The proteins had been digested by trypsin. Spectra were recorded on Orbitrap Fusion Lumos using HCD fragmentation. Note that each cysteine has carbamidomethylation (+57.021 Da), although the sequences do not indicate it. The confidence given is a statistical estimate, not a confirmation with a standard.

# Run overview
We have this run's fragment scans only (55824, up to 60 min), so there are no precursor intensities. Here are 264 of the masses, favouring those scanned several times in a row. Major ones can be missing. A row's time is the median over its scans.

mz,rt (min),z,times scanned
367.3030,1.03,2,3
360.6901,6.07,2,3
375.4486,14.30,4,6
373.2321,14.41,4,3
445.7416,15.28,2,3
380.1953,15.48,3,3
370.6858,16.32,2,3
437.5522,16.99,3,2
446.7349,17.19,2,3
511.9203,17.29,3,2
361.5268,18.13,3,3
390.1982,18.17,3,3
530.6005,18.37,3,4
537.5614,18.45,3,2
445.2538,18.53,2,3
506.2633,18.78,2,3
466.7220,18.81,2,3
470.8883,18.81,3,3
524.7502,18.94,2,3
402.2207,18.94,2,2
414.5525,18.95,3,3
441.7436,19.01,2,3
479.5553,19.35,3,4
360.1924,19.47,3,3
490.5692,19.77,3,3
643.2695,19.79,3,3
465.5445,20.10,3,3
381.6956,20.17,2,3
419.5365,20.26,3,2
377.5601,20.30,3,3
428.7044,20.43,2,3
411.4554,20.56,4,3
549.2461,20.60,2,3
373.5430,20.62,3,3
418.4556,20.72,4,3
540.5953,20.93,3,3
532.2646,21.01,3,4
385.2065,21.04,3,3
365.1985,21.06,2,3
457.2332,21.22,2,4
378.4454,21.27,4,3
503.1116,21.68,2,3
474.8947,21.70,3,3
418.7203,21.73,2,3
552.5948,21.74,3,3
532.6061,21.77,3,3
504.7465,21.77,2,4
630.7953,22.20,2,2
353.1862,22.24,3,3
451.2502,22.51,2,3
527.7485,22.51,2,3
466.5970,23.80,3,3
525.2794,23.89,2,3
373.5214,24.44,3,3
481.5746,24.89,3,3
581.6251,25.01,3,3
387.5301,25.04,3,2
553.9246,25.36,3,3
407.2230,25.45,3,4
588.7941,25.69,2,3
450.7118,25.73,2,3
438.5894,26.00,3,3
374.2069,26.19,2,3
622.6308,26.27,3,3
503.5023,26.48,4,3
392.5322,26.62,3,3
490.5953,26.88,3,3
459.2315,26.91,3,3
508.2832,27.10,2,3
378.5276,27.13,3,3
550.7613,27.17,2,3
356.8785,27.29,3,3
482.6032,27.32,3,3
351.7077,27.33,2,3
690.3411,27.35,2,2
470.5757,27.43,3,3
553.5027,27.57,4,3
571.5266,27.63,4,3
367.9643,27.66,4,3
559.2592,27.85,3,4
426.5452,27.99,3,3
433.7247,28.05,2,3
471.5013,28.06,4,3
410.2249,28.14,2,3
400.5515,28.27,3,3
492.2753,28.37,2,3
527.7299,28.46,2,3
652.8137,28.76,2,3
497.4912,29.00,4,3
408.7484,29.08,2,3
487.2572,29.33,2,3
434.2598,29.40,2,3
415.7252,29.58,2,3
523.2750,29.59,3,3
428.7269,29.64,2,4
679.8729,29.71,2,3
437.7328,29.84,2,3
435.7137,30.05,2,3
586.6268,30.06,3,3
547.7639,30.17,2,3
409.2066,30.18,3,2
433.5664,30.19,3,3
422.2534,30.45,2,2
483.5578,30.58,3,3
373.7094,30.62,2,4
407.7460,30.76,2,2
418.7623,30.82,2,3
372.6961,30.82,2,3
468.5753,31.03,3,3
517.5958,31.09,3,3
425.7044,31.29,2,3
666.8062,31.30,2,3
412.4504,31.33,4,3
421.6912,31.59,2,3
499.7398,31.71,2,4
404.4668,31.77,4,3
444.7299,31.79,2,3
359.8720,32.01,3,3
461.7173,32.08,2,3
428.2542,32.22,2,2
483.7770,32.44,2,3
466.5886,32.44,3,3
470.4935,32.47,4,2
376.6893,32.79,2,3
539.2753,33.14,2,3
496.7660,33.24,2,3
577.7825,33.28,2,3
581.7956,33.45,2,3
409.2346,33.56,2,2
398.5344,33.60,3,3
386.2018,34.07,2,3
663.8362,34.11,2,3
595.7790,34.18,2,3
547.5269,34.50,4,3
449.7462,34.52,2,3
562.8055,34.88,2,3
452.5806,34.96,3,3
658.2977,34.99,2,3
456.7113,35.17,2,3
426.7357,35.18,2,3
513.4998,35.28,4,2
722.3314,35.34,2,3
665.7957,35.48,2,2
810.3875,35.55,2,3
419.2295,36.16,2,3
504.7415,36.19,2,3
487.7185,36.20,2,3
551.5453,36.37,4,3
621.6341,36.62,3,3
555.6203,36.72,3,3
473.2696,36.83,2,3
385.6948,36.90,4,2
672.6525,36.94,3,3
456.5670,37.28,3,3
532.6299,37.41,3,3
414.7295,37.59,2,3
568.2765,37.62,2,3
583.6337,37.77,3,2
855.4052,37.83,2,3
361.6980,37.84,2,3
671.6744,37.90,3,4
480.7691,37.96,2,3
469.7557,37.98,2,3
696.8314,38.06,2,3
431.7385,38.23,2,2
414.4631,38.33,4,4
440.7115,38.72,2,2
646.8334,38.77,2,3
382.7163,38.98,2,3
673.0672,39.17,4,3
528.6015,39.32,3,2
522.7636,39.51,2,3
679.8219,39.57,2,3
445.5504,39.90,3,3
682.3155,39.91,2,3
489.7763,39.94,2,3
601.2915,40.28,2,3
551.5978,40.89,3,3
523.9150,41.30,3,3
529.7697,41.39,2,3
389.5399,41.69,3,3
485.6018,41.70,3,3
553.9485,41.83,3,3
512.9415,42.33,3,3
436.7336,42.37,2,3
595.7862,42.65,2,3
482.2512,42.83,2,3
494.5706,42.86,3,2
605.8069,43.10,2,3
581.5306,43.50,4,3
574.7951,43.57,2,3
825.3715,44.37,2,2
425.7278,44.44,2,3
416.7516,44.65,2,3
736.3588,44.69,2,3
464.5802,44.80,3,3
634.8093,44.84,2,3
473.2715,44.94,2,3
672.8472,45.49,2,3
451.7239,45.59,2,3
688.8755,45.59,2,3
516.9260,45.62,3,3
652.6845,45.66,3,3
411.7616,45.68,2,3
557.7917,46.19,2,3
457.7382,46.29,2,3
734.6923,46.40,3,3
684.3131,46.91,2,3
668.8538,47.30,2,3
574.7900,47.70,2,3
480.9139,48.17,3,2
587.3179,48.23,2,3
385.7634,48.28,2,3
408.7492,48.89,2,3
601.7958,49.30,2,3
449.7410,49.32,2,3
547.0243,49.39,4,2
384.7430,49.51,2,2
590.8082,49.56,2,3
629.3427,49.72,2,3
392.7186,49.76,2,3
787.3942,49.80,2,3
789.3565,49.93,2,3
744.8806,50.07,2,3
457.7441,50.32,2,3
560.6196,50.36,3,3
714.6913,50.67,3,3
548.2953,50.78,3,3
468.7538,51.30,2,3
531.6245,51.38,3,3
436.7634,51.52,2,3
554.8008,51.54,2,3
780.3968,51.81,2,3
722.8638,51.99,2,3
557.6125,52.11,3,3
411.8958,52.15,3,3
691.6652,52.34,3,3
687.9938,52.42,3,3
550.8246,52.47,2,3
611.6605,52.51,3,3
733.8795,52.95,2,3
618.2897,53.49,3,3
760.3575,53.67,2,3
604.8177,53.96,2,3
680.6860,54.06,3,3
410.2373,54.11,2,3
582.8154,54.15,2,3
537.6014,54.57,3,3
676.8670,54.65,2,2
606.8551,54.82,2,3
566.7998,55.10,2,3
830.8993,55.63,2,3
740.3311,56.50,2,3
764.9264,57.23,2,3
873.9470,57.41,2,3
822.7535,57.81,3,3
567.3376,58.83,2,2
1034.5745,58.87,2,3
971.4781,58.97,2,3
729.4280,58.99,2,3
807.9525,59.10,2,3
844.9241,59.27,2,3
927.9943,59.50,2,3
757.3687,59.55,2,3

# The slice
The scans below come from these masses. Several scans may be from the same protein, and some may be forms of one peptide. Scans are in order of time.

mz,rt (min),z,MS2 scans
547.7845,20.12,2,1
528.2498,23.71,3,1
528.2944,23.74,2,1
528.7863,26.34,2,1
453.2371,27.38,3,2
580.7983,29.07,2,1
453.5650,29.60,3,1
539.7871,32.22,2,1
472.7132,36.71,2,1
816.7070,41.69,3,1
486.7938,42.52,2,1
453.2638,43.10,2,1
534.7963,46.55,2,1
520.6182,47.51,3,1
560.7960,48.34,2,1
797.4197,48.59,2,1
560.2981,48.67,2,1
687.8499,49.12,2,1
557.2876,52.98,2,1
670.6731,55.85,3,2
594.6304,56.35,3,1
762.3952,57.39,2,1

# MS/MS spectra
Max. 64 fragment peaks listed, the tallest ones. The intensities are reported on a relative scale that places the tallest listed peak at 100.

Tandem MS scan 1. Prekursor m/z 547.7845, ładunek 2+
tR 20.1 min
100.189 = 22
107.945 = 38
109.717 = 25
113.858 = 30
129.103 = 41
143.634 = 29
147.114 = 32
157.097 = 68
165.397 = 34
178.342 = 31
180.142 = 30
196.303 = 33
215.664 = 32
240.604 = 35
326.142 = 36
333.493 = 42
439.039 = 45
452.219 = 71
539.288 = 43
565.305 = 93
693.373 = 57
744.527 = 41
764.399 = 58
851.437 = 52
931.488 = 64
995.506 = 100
Fragment annotation:
- y1 +K, 147.114
- y4 +SAM[Oxidation], 452.219
- y5 +I, 565.305
- y6 +Q, 693.373
- y7 +A, 764.399
- y8 +S, 851.437
- b2 +VG, 157.097
- y10-64, 931.488
- a2, 129.103
Match: VGSSAQISAM[Oxidation]K
ID confidence: firm, 99%

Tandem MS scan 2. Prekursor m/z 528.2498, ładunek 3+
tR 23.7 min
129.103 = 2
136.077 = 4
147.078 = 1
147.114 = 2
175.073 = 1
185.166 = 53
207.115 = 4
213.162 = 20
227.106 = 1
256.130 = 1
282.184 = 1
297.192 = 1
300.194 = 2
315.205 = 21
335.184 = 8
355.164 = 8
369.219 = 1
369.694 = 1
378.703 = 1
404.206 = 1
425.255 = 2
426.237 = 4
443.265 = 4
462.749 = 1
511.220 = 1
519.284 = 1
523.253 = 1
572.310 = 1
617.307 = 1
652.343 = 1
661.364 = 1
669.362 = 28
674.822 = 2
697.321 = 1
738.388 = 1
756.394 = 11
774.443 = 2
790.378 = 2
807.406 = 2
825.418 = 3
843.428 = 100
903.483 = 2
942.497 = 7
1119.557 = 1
Fragment annotation:
- y1 +K, 147.114
- y5, 661.364
- y6 +L, 774.443
- y7 +E, 903.483
- y9 +SE, 1119.557
- y10^2+ +N, 617.307
- y11^2+ +D, 674.822
- y1-18, 129.103
- a2, 207.115
- immonium Y, 136.077
Match: AYDNSEELEEQKK
ID confidence: good, 90%
Probably mixed in: LVSSPEQPAK (2+), giving b2 213.162, b3 300.194, y3 315.205, y4 443.265, y5 572.310, y6 669.362, y7 756.394, y8 843.428, y9 942.497

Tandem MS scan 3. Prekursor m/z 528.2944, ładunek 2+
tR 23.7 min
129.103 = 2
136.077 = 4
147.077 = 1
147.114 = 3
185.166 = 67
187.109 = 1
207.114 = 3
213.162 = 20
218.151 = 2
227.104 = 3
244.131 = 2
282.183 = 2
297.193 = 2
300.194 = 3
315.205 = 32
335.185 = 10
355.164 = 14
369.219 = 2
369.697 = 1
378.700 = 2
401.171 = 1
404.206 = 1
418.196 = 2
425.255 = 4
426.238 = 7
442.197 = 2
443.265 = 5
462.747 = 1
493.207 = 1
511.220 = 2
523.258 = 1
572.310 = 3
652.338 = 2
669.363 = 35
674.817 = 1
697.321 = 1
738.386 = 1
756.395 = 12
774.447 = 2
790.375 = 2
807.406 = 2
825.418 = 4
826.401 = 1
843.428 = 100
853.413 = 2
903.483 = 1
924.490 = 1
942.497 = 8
Fragment annotation:
- y1 +K, 147.114
- y2 +A, 218.151
- y3 +P, 315.205
- y4 +Q, 443.265
- y5 +E, 572.310
- y6 +P, 669.363
- y6^2+, 335.185
- y7 +S, 756.395
- y7^2+, 378.700
- y8 +S, 843.428
- y9 +V, 942.497
- b2 +LV, 213.162
- b3 +S, 300.194
- y1-18, 129.103
- y3-18, 297.193
- y4-18, 425.255
- y4-17, 426.238
- y6-17, 652.338
- y7-18, 738.386
- y7-18^2+, 369.697
- y8-18, 825.418
- y8-17, 826.401
- y9-18, 924.490
- y9-18^2+, 462.747
- b3-18, 282.183
- b4-18, 369.219
- a2, 185.166
- internal VS, 187.109
- internal PE, 227.104
- internal PEQ, 355.164
- internal SSPE, 401.171
- internal SPEQ, 442.197
- internal PEQPA, 523.258
Match: LVSSPEQPAK
ID confidence: firm, 99%

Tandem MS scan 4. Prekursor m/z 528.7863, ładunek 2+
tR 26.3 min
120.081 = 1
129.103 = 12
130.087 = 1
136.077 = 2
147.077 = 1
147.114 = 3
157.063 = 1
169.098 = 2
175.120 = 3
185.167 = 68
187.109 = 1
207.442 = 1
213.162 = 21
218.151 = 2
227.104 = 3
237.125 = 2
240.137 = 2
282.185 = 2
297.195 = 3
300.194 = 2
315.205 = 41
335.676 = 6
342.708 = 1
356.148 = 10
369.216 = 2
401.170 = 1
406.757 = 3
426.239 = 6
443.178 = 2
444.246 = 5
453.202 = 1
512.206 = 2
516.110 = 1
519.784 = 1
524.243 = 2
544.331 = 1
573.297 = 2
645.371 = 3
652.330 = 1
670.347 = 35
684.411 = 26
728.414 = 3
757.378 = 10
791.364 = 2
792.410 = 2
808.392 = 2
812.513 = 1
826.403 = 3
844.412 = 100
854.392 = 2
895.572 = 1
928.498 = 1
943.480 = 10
Compared with scan 3, this peptide measures about 0.98 Da heavier. Recurring here: that scan's b2, b3, y1, y2 and y3. Moved by the same mass, divided by the ion's charge: scan 3's y4 to 444.246, y5 to 573.297, y6 to 670.347, y6^2+ to 335.676, y7 to 757.378.
Fragment annotation:
- y1 +K, 147.114
- y2 +A, 218.151
- y3 +P, 315.205
- y4 +Q[Deamidated], 444.246
- y5 +E, 573.297
- y6 +P, 670.347
- y6^2+, 335.676
- y7 +S, 757.378
- y8 +S, 844.412
- y9 +V, 943.480
- b2 +LV, 213.162
- b3 +S, 300.194
- y1-18, 129.103
- y1-17, 130.087
- y3-18, 297.195
- y4-18, 426.239
- y6-18, 652.330
- y8-18, 826.403
- b3-18, 282.185
- b4-18, 369.216
- a2, 185.167
- precursor-18^2+, 519.784
- internal PA, 169.098
- internal VS, 187.109
- internal PE, 227.104
- internal PEQ[Deamidated], 356.148
- internal SSPE, 401.170
- internal SPEQ[Deamidated], 443.178
- internal PEQ[Deamidated]P, 453.202
- internal PEQ[Deamidated]PA, 524.243
Match: LVSSPEQ[Deamidated]PAK
ID confidence: firm, 99%

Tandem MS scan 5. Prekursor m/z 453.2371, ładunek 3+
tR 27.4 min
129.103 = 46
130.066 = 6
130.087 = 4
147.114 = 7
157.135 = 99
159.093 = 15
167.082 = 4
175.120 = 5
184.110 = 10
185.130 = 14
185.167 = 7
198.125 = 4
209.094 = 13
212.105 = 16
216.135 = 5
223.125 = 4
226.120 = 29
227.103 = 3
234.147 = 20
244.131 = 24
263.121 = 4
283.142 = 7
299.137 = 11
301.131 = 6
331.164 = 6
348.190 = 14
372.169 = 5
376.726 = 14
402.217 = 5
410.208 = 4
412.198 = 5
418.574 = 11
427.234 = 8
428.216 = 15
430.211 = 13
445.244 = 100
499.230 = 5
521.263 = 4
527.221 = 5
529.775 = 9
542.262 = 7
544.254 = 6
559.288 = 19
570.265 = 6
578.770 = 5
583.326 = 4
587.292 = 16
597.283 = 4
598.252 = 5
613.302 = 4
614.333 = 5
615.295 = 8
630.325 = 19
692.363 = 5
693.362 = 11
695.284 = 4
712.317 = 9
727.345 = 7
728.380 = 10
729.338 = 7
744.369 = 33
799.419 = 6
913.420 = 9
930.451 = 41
Fragment annotation:
- y1 +K, 147.114
- y2 +S, 234.147
- y3 +N, 348.190
- y4 +P, 445.244
- y4^2+, 223.125
- y5 +N, 559.288
- y6 +A, 630.325
- y7 +N, 744.369
- y8 +W, 930.451
- y9^2+ +K, 529.775
- y10^2+ +D, 587.292
- b2 +AI, 185.130
- b5 +DKW, 614.333
- b6 +N, 728.380
- b7 +A, 799.419
- y1-18, 129.103
- y1-17, 130.087
- y2-18, 216.135
- y3-17, 331.164
- y4-18, 427.234
- y4-17, 428.216
- y5-17, 542.262
- y6-17, 613.302
- y7-17, 727.345
- y8-17, 913.420
- y9-17^2+, 521.263
- a2, 157.135
- internal NP-28, 184.110
- internal NP, 212.105
- internal DK, 244.131
- internal ANP, 283.142
- internal PNS, 299.137
- internal WN, 301.131
- internal WNA, 372.169
- internal DKW, 430.211
- internal DKWN, 544.254
- immonium W, 159.093
Match: AIDKWNANPNSK
ID confidence: firm, 99%

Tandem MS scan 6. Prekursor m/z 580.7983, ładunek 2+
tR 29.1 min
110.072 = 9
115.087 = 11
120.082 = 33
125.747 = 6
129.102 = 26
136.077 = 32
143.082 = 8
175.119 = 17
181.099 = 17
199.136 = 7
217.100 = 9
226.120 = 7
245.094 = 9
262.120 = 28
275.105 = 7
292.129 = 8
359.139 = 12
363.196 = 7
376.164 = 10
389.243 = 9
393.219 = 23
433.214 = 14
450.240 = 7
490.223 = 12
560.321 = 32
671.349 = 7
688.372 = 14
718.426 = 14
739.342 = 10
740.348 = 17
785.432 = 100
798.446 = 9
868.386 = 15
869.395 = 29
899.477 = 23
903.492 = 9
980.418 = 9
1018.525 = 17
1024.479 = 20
Fragment annotation:
- y1 +R, 175.119
- y5, 560.321
- y6 +Q, 688.372
- y7 +P, 785.432
- y7^2+, 393.219
- y8 +N, 899.477
- y8^2+, 450.240
- b2 +FN, 262.120
- b3 +N, 376.164
- y6-17, 671.349
- b2-17, 245.094
- b3-17, 359.139
- internal PQ, 226.120
- immonium F, 120.082
Match: FNNPQGSQIR
ID confidence: firm, 99%

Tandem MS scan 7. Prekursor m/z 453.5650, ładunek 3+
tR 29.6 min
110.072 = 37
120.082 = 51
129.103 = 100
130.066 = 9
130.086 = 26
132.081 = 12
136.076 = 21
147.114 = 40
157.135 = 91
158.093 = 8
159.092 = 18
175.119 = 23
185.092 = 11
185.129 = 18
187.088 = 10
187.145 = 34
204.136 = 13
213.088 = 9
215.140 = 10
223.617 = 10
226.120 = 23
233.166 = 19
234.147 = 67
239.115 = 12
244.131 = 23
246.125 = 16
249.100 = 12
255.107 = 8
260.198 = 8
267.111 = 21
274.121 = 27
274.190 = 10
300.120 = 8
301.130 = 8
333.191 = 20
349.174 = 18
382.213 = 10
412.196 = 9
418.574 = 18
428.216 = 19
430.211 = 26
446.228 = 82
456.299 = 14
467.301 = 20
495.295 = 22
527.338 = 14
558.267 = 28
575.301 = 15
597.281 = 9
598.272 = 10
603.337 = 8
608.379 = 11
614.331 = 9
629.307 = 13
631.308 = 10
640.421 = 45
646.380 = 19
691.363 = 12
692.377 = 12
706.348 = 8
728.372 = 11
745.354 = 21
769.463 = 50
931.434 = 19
Compared with scan 5, the neutral mass is about 0.98 Da heavier. Shared peaks include scan 5's b2, b5, b6, y1 and y2. Shifted by that mass, divided by the ion's charge: scan 5's y3 to 349.174, y4 to 446.228, y4^2+ to 223.617, y6 to 631.308, y7 to 745.354.
Fragment annotation:
- y1 +K, 147.114
- y2 +S, 234.147
- y3 +N[Deamidated], 349.174
- y4 +P, 446.228
- y4^2+, 223.617
- y6 +AN, 631.308
- y7 +N, 745.354
- y8 +W, 931.434
- b2 +AI, 185.129
- b5 +DKW, 614.331
- b6 +N, 728.372
- y1-18, 129.103
- y1-17, 130.086
- y4-18, 428.216
- b11-17^2+, 598.272
- a2, 157.135
- internal PN[Deamidated]S, 300.120
- internal DKW, 430.211
- immonium W, 159.092
Match: AIDKWNANPN[Deamidated]SK
ID confidence: firm, 99%

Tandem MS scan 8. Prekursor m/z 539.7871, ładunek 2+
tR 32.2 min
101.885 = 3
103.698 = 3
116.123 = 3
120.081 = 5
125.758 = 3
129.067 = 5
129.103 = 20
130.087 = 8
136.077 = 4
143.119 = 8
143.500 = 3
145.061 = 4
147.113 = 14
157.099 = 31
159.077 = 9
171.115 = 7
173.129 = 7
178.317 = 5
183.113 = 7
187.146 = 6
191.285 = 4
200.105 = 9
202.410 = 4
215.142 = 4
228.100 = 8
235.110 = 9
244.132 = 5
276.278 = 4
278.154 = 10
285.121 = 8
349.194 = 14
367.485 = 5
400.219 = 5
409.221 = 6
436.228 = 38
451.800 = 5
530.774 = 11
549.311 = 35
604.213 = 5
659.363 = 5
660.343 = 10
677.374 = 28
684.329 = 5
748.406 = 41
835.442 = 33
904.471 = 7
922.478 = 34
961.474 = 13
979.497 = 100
Against scan 1, the neutral mass is about 15.99 Da lighter. The peaks in common include scan 1's b2 and y1. Shifted by that mass: that scan's y4 to 436.228, y5 to 549.311, y6 to 677.374, y7 to 748.406, y8 to 835.442.
Fragment annotation:
- y1 +K, 147.113
- y2 +M, 278.154
- y3 +A, 349.194
- y4 +S, 436.228
- y5 +I, 549.311
- y6 +Q, 677.374
- y7 +A, 748.406
- y8 +S, 835.442
- y9 +S, 922.478
- y10 +G, 979.497
- b2 +VG, 157.099
- b3 +S, 244.132
- y1-17, 130.087
- y6-18, 659.363
- y6-17, 660.343
- y8-18^2+, 409.221
- y9-18, 904.471
- y10-18, 961.474
- a2, 129.103
- precursor-18^2+, 530.774
- internal GS, 145.061
- internal SA, 159.077
- internal AQ, 200.105
Match: VGSSAQISAMK
ID confidence: firm, 99%

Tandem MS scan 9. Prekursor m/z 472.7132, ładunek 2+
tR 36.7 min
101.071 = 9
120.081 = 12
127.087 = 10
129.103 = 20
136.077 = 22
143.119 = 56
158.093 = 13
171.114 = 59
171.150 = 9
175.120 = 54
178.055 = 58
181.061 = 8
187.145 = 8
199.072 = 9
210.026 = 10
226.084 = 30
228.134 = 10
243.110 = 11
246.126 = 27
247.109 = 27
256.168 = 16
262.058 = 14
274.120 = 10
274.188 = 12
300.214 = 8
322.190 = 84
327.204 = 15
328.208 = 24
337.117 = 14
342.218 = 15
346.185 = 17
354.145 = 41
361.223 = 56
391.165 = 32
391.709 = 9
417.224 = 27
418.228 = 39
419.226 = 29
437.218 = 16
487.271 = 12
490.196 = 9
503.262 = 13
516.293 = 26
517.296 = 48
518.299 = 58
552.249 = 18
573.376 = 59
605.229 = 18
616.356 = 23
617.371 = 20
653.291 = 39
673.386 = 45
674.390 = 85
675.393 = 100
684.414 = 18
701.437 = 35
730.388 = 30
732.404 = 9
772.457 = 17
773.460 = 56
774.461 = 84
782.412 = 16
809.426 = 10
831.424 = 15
Fragment annotation:
- y1 +R, 175.120
- y2 +F, 322.190
- y3 +D, 437.218
- y4 +D, 552.249
- y5 +T, 653.291
- y1-17, 158.093
- b2-18, 274.120
- b4-18, 490.196
- b5-18, 605.229
- a1, 101.071
- immonium F, 120.081
- immonium Y, 136.077
Match: QYTDDFR
ID confidence: firm, 98%
Probably mixed in: AVVGVVAGGGR (2+), giving b2 171.114, b4 327.204, y4 346.185, y5 417.224, y6 516.293

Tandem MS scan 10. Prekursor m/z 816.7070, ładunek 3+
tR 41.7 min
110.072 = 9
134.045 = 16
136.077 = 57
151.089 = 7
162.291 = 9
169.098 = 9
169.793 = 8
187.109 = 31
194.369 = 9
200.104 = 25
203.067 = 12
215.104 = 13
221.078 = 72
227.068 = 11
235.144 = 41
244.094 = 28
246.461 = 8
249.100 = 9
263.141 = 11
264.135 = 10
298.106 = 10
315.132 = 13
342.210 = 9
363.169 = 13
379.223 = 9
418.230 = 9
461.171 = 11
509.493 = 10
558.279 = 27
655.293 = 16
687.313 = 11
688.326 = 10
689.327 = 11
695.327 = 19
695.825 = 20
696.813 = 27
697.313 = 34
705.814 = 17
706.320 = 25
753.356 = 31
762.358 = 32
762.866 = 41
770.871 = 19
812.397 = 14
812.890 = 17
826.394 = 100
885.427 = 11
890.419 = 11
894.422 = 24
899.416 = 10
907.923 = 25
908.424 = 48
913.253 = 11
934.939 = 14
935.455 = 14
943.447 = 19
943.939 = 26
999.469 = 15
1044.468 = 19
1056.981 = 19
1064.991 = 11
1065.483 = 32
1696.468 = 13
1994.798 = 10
Fragment annotation:
- y1 +D, 134.045
- y2 +S, 221.078
- b2 +YV, 263.141
- b5 +GTH, 558.279
- b6 +E, 687.313
- b9 +YGH, 1044.468
- b11^2+ +HQ, 655.293
- b12^2+ +T, 705.814
- b13^2+ +L, 762.358
- b14^2+ +Q, 826.394
- b15^2+ +Y, 907.923
- b16^2+ +A, 943.447
- b18^2+ +QD, 1064.991
- y2-18, 203.067
- b12-18^2+, 696.813
- b12-17^2+, 697.313
- b13-18^2+, 753.356
- b15-17^2+, 899.416
- b16-17^2+, 934.939
- a2, 235.144
- internal VS-18, 169.098
- internal VS, 187.109
- internal AQ, 200.104
- internal DV, 215.104
- internal QD, 244.094
- internal AQD, 315.132
- internal QYA, 363.169
- immonium H, 110.072
- immonium Y, 136.077
- b12^2+ isotope, 706.320
- b13^2+ isotope, 762.866
- b15^2+ isotope, 908.424
Match: YVGTHEYGHHQTLQYAQDVSD
ID confidence: firm, 99%

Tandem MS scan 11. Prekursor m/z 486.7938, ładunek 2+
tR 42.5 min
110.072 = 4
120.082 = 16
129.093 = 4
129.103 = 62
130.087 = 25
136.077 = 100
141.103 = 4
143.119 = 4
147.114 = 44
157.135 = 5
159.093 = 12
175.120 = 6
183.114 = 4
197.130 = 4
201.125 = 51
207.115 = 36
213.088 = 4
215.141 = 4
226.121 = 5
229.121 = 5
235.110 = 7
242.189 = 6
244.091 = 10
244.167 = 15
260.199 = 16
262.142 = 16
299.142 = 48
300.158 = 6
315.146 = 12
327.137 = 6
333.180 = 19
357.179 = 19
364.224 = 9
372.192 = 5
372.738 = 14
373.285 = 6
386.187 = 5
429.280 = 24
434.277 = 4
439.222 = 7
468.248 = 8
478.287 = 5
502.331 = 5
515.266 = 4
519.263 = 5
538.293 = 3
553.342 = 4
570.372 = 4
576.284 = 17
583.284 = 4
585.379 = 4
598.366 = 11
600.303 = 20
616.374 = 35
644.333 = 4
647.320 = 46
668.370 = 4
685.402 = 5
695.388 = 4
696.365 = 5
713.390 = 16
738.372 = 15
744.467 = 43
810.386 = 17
Fragment annotation:
- y1 +K, 147.114
- y2 +I, 260.199
- y3 +I, 373.285
- y4 +E, 502.331
- y5 +N, 616.374
- y6 +K, 744.467
- y6^2+, 372.738
- y7^2+ +L, 429.280
- b2 +DL, 229.121
- b5 +KNE, 600.303
- b6 +I, 713.390
- y1-18, 129.103
- y1-17, 130.087
- y2-18, 242.189
- y5-18, 598.366
- y6-17^2+, 364.224
- b5-17, 583.284
- b6-18, 695.388
- b6-17, 696.365
- a2, 201.125
- precursor-17^2+, 478.287
- internal NEI, 357.179
- internal KNE, 372.192
Match: DLKNEIIK
ID confidence: firm, 98%
Probably mixed in: YYAGWADK (2+), giving y2 262.142, b2 327.137, y3 333.180, y4 519.263, y5 576.284, y6 647.320, y7 810.386

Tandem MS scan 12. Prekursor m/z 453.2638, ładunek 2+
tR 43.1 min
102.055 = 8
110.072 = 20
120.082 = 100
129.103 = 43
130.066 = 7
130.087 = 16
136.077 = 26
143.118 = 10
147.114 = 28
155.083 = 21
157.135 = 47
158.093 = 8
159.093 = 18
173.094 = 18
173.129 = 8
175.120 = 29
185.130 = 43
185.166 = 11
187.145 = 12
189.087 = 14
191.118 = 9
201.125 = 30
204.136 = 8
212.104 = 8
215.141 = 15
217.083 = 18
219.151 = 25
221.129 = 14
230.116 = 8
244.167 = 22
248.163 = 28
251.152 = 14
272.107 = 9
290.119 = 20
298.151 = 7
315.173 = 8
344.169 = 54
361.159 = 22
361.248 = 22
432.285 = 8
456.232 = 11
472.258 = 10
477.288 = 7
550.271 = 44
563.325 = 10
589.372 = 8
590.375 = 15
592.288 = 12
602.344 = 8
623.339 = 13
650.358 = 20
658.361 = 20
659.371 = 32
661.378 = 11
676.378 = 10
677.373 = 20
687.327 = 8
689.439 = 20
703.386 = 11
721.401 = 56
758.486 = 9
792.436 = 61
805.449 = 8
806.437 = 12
Fragment annotation:
- y1 +K, 147.114
- y2 +T, 248.163
- y3 +L, 361.248
- y4 +A, 432.285
- y5 +M, 563.325
- y6 +S, 650.358
- y7 +A, 721.401
- y8 +A, 792.436
- b2 +IA, 185.130
- b7, 658.361
- y1-18, 129.103
- y1-17, 130.087
- y7-18, 703.386
- b5-18, 456.232
- a2, 157.135
- internal AAS-18, 212.104
- internal AAS, 230.116
- internal ASM-18, 272.107
- internal ASM, 290.119
- internal AASM, 361.159
Match: IAASMALTK
ID confidence: firm, 99%

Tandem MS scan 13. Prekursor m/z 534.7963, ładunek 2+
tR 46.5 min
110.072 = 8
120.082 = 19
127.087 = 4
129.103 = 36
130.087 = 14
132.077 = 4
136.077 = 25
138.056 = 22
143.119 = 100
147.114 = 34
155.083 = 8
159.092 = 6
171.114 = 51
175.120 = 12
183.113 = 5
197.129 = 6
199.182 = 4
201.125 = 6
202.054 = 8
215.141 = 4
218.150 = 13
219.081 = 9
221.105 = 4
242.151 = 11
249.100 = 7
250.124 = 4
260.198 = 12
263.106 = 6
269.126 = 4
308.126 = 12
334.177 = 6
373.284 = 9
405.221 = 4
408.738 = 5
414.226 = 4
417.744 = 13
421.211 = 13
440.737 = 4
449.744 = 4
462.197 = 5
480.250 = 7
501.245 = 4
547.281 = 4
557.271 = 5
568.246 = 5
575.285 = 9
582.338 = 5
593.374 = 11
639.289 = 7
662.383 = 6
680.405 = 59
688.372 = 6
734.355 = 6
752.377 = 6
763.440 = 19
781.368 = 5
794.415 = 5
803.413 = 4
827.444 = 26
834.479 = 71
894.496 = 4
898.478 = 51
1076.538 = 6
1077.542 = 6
Fragment annotation:
- y1 +K, 147.114
- y2 +L, 260.198
- y3 +L, 373.284
- y5 +GY, 593.374
- y6 +S, 680.405
- y7 +M[Oxidation], 827.444
- y7^2+, 414.226
- y8 +A, 898.478
- y8^2+, 449.744
- b2 +AV, 171.114
- b3 +A, 242.151
- y1-18, 129.103
- y1-17, 130.087
- y6-18, 662.383
- y7-64, 763.440
- y7-18^2+, 405.221
- y8-64, 834.479
- y8-64^2+, 417.744
- y8-18^2+, 440.737
- a2, 143.119
- internal AM[Oxidation], 219.081
- internal SGY, 308.126
- internal GYL, 334.177
- internal SGYL, 421.211
- immonium Y, 136.077
Match: AVAM[Oxidation]SGYLLK
ID confidence: firm, 99%

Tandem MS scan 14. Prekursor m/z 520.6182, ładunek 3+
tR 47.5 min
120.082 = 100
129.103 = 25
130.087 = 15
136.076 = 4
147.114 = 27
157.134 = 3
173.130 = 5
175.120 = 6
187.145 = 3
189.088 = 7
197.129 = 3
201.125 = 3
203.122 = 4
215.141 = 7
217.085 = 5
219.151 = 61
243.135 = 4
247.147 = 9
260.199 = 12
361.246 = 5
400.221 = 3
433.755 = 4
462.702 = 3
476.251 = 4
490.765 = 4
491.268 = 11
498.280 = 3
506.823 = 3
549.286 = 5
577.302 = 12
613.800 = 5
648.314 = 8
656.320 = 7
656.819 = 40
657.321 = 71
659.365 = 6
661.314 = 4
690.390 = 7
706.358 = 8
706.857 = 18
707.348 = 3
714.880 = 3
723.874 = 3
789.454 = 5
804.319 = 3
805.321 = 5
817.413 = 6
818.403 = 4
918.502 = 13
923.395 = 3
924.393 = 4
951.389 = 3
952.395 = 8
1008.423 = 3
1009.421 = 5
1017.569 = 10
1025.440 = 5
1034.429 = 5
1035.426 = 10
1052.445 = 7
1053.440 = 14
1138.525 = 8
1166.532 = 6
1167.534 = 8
Fragment annotation:
- y1 +R, 175.120
- y4 +ATE, 476.251
- y5 +T, 577.302
- y6 +L, 690.390
- y7 +V, 789.454
- y8 +E, 918.502
- y9 +V, 1017.569
- y12^2+ +N[Deamidated]GK, 659.365
- y13^2+ +E, 723.874
- b2 +IE, 243.135
- y13-18^2+, 714.880
- a2, 215.141
Match: IEN[Deamidated]GKVEVLTATER
ID confidence: good, 85%

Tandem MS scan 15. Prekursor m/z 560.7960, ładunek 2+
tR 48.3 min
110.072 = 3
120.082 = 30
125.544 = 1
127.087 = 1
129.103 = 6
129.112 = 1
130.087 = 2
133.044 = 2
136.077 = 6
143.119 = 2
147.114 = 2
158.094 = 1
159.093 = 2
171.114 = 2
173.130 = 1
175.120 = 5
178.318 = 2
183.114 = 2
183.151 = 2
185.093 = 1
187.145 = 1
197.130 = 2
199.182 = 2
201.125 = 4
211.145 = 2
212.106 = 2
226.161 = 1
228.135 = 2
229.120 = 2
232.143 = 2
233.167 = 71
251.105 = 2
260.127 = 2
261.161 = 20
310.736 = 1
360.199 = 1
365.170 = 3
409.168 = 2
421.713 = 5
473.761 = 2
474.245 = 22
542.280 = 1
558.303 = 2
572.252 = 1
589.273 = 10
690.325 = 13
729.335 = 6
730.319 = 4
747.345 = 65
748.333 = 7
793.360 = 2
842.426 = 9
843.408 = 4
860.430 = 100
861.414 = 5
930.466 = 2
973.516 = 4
Fragment annotation:
- y1 +R, 175.120
- y2 +G, 232.143
- y3 +Q, 360.199
- y4 +N, 474.245
- y5 +D, 589.273
- y6 +T, 690.325
- y7 +G, 747.345
- y8 +L, 860.430
- y9 +I, 973.516
- b2 +FI, 261.161
- y1-17, 158.094
- y5-17, 572.252
- y7-18, 729.335
- y7-17, 730.319
- y7-18^2+, 365.170
- y8-18, 842.426
- y8-17, 843.408
- y8-18^2+, 421.713
- a2, 233.167
- internal LG-28, 143.119
- internal LG, 171.114
- immonium F, 120.082
Match: FILGTDNQGR
ID confidence: firm, 99%

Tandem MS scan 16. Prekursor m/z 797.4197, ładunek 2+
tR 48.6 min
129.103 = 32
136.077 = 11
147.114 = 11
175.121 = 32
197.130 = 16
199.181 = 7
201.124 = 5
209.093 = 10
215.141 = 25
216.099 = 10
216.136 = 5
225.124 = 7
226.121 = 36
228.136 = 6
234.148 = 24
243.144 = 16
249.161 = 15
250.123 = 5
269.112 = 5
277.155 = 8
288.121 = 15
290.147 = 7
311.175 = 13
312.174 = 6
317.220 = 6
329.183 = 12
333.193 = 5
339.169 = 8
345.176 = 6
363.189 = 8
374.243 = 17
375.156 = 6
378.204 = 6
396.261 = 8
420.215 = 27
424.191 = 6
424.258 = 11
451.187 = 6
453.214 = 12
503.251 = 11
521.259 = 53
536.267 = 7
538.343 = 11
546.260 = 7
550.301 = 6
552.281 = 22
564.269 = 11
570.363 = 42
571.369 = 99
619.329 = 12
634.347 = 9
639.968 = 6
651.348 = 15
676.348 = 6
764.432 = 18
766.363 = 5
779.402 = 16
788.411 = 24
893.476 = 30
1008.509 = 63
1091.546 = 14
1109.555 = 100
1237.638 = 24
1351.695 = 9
Fragment annotation:
- y1 +R, 175.121
- y2 +D, 290.147
- y3 +Y, 453.214
- y4 +V, 552.281
- y5 +V, 651.348
- y6 +L, 764.432
- y7 +E, 893.476
- y8 +D, 1008.509
- y9 +T, 1109.555
- y10 +K, 1237.638
- y10^2+, 619.329
- y11 +N, 1351.695
- y11^2+, 676.348
- y9-18, 1091.546
- b2-18, 225.124
- b3-18, 339.169
- a2, 215.141
- a3, 329.183
- precursor-18^2+, 788.411
- internal LN, 228.136
- internal NK, 243.144
- internal KTD, 345.176
- immonium Y, 136.077
Match: Q[Deamidated]LNKTDELVVYDR
ID confidence: tentative, 60%
Alternative assignments: QLNKTDELVVYDR as its M+1 isotope - speculative, 30%
Either deamidation, or the instrument picked a heavier isotope.

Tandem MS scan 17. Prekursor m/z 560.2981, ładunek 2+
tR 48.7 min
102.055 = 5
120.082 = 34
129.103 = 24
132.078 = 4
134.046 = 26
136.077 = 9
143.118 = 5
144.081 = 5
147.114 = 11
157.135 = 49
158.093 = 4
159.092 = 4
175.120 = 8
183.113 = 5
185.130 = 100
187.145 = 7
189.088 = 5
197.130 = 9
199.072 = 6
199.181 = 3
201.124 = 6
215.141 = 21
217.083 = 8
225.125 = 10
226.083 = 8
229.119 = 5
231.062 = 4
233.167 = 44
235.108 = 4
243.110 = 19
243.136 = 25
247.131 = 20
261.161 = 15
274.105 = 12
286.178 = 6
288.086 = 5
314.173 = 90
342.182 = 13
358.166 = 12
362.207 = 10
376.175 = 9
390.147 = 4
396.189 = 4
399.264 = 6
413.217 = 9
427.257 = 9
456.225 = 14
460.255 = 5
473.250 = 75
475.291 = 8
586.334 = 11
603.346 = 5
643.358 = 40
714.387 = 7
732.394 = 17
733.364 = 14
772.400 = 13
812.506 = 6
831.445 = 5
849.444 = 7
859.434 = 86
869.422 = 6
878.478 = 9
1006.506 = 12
Fragment annotation:
- y1 +R, 175.120
- y4 +PSN, 473.250
- y5 +I, 586.334
- y6 +G, 643.358
- y7 +E, 772.400
- y8 +S, 859.434
- y9 +F, 1006.506
- b2 +LF, 261.161
- y1-17, 158.093
- y4-17, 456.225
- a2, 233.167
- internal SEG, 274.105
- immonium E, 102.055
- immonium F, 120.082
Match: LFSEGIPSNR
ID confidence: firm, 99%
Probably mixed in: LKEYVSEVEQINTK (3+), giving y1 147.114, y3 362.207, y4 475.291, y5 603.346, y6 732.394, b7 849.444

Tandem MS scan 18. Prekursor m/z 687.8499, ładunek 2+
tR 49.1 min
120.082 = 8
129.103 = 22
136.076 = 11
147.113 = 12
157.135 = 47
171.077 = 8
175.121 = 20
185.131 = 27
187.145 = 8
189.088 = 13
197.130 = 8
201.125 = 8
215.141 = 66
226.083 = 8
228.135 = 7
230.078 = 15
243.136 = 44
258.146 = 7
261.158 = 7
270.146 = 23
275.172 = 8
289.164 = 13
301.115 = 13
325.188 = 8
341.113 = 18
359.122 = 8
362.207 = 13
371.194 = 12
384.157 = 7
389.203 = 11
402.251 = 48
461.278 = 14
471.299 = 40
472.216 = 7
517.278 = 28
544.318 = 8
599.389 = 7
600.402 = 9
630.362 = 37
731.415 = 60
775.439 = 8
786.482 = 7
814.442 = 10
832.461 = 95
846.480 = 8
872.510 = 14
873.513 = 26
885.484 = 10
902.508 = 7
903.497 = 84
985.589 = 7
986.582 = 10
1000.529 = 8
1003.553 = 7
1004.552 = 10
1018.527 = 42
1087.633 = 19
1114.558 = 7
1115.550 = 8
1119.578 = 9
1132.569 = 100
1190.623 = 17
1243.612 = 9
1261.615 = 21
Fragment annotation:
- y1 +R, 175.121
- y2 +N, 289.164
- y3 +L, 402.251
- y4 +D, 517.278
- y5 +L, 630.362
- y6 +T, 731.415
- y7 +T, 832.461
- y8 +A, 903.497
- y9 +D, 1018.527
- y10 +N, 1132.569
- y11 +E, 1261.615
- b2 +IE, 243.136
- y7-18, 814.442
- y8-18, 885.484
- y10-18, 1114.558
- y10-17, 1115.550
- y11-18, 1243.612
- a2, 215.141
- internal LN, 228.135
- internal ND, 230.078
- internal NDA, 301.115
- internal END-18, 341.113
- internal END, 359.122
Match: IENDATTLDLNR
ID confidence: firm, 99%
Probably mixed in: STVTLSWKPVQK (2+), giving y1 147.113, b2 189.088, y2 275.172, y4 471.299, y5 599.389, y7 872.510, y8 985.589

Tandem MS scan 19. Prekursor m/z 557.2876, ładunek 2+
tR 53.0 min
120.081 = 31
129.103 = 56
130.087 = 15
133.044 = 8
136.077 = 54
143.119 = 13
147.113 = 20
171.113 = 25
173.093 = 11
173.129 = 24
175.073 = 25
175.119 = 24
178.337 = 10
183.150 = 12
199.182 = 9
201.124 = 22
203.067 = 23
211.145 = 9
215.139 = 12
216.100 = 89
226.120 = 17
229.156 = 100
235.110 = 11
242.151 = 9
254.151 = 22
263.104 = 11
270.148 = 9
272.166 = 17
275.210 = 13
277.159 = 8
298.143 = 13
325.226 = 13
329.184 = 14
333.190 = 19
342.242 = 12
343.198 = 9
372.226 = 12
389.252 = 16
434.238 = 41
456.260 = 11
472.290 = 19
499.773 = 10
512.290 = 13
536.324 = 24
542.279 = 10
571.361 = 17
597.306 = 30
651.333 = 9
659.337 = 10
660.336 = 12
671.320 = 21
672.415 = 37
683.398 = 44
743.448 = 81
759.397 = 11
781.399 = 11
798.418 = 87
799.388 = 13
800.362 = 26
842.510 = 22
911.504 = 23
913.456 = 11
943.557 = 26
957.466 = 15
Fragment annotation:
- y1 +K, 147.113
- y2 +K, 275.210
- y3 +N, 389.252
- y4 +F, 536.324
- y5 +F, 683.398
- y6 +D, 798.418
- y7 +L, 911.504
- y7^2+, 456.260
- y8^2+ +S, 499.773
- b2 +DS, 203.067
- y1-18, 129.103
- y1-17, 130.087
- y3-17, 372.226
- y6-17, 781.399
- b3-18, 298.143
- a2, 175.073
- immonium F, 120.081
Match: DSLDFFNKK
ID confidence: firm, 99%

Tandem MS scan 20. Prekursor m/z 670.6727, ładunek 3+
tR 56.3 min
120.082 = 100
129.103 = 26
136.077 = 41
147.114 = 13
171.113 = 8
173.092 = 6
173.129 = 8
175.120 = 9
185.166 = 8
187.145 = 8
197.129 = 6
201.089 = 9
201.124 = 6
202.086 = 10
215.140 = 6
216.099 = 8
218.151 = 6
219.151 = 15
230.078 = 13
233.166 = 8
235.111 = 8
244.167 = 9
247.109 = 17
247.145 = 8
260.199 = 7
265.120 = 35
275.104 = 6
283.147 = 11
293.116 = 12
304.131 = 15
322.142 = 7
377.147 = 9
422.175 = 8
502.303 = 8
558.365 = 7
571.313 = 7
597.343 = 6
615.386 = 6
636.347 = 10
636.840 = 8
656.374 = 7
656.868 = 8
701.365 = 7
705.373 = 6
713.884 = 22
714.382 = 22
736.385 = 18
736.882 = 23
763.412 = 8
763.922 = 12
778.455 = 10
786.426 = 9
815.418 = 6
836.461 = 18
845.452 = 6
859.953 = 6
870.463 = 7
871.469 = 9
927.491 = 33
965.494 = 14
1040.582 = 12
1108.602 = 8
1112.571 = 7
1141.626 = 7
Fragment annotation:
- y1 +K, 147.114
- y2 +L, 260.199
- y4 +NQ, 502.303
- y5 +I, 615.386
- y6 +Y, 778.455
- y9 +SDK, 1108.602
- y10^2+ +Y, 636.347
- y12^2+ +AE, 736.385
- b2 +EY, 293.116
- y1-18, 129.103
- b2-18, 275.104
- b3-18, 422.175
- a2, 265.120
- immonium F, 120.082
- immonium Y, 136.077
- y12^2+ isotope, 736.882
Match: EYFVAEYSDKYINQLK
ID confidence: firm, 99%

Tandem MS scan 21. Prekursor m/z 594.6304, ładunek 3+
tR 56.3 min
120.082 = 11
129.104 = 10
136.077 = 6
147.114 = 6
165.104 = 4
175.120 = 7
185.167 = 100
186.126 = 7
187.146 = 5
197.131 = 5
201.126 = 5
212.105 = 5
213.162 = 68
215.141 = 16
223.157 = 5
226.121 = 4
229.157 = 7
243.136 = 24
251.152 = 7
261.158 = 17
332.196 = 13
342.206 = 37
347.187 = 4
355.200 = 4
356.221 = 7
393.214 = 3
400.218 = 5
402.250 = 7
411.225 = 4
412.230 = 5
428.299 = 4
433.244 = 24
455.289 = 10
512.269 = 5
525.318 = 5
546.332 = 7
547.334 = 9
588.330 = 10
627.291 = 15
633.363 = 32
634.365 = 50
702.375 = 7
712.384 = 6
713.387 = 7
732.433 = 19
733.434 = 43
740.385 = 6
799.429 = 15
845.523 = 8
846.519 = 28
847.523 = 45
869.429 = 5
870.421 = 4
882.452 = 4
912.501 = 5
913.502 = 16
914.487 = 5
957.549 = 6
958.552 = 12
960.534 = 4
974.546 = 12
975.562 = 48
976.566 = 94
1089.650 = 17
Fragment annotation:
- y1 +R, 175.120
- y3 +IN, 402.250
- y4 +W, 588.330
- y5 +N, 702.375
- y6 +P, 799.429
- y6^2+, 400.218
- b2 +HL, 251.152
- b4 +NF, 512.269
- b5 +D, 627.291
- b6 +I, 740.385
- b7 +E, 869.429
- b3-18, 347.187
- a2, 223.157
- a6, 712.384
- immonium F, 120.082
Match: HLNFDIENPNWINR
ID confidence: good, 90%
Probably mixed in: VLELVSITANK (2+), giving y1 147.114, b2 213.162, y2 261.158, y3 332.196, b3 342.206, y4 433.244, b4 455.289, y5 546.332, y6 633.363, y7 732.433

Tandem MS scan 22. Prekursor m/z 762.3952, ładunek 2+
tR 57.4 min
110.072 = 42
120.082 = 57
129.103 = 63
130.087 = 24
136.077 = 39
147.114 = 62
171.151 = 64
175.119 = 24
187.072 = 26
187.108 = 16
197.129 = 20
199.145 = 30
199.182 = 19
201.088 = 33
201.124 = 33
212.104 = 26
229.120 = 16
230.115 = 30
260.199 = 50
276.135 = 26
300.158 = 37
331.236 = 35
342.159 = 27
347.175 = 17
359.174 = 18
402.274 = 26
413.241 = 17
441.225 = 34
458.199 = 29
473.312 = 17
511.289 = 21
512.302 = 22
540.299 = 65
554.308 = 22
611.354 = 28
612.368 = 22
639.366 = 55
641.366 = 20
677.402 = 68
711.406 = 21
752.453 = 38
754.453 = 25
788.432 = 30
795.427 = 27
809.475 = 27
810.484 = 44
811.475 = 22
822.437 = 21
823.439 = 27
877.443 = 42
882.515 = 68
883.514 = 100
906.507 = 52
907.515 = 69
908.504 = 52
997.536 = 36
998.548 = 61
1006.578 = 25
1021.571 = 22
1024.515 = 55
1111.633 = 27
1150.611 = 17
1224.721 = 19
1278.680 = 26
Fragment annotation:
- y1 +R, 175.119
- y8, 877.443
- y9 +F, 1024.515
- a2, 129.103
- immonium F, 120.082
Match: GVETLFSNISAETR
ID confidence: tentative, 60%

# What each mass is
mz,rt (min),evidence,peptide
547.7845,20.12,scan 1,VGSSAQISAM[Oxidation]K
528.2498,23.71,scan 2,AYDNSEELEEQKK
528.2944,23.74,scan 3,LVSSPEQPAK
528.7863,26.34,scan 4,LVSSPEQ[Deamidated]PAK
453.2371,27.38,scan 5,AIDKWNANPNSK
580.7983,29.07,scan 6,FNNPQGSQIR
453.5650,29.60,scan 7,AIDKWNANPN[Deamidated]SK
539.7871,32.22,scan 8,VGSSAQISAMK
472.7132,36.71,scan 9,QYTDDFR
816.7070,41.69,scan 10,YVGTHEYGHHQTLQYAQDVSD
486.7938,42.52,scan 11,DLKNEIIK
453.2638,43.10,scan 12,IAASMALTK
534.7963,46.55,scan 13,AVAM[Oxidation]SGYLLK
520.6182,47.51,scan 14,IEN[Deamidated]GKVEVLTATER
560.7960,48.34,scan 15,FILGTDNQGR
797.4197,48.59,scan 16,Q[Deamidated]LNKTDELVVYDR (uncertain)
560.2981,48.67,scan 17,LFSEGIPSNR
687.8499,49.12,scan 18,IENDATTLDLNR
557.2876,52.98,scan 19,DSLDFFNKK
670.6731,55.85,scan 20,EYFVAEYSDKYINQLK
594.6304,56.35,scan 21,HLNFDIENPNWINR
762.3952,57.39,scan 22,GVETLFSNISAETR (uncertain)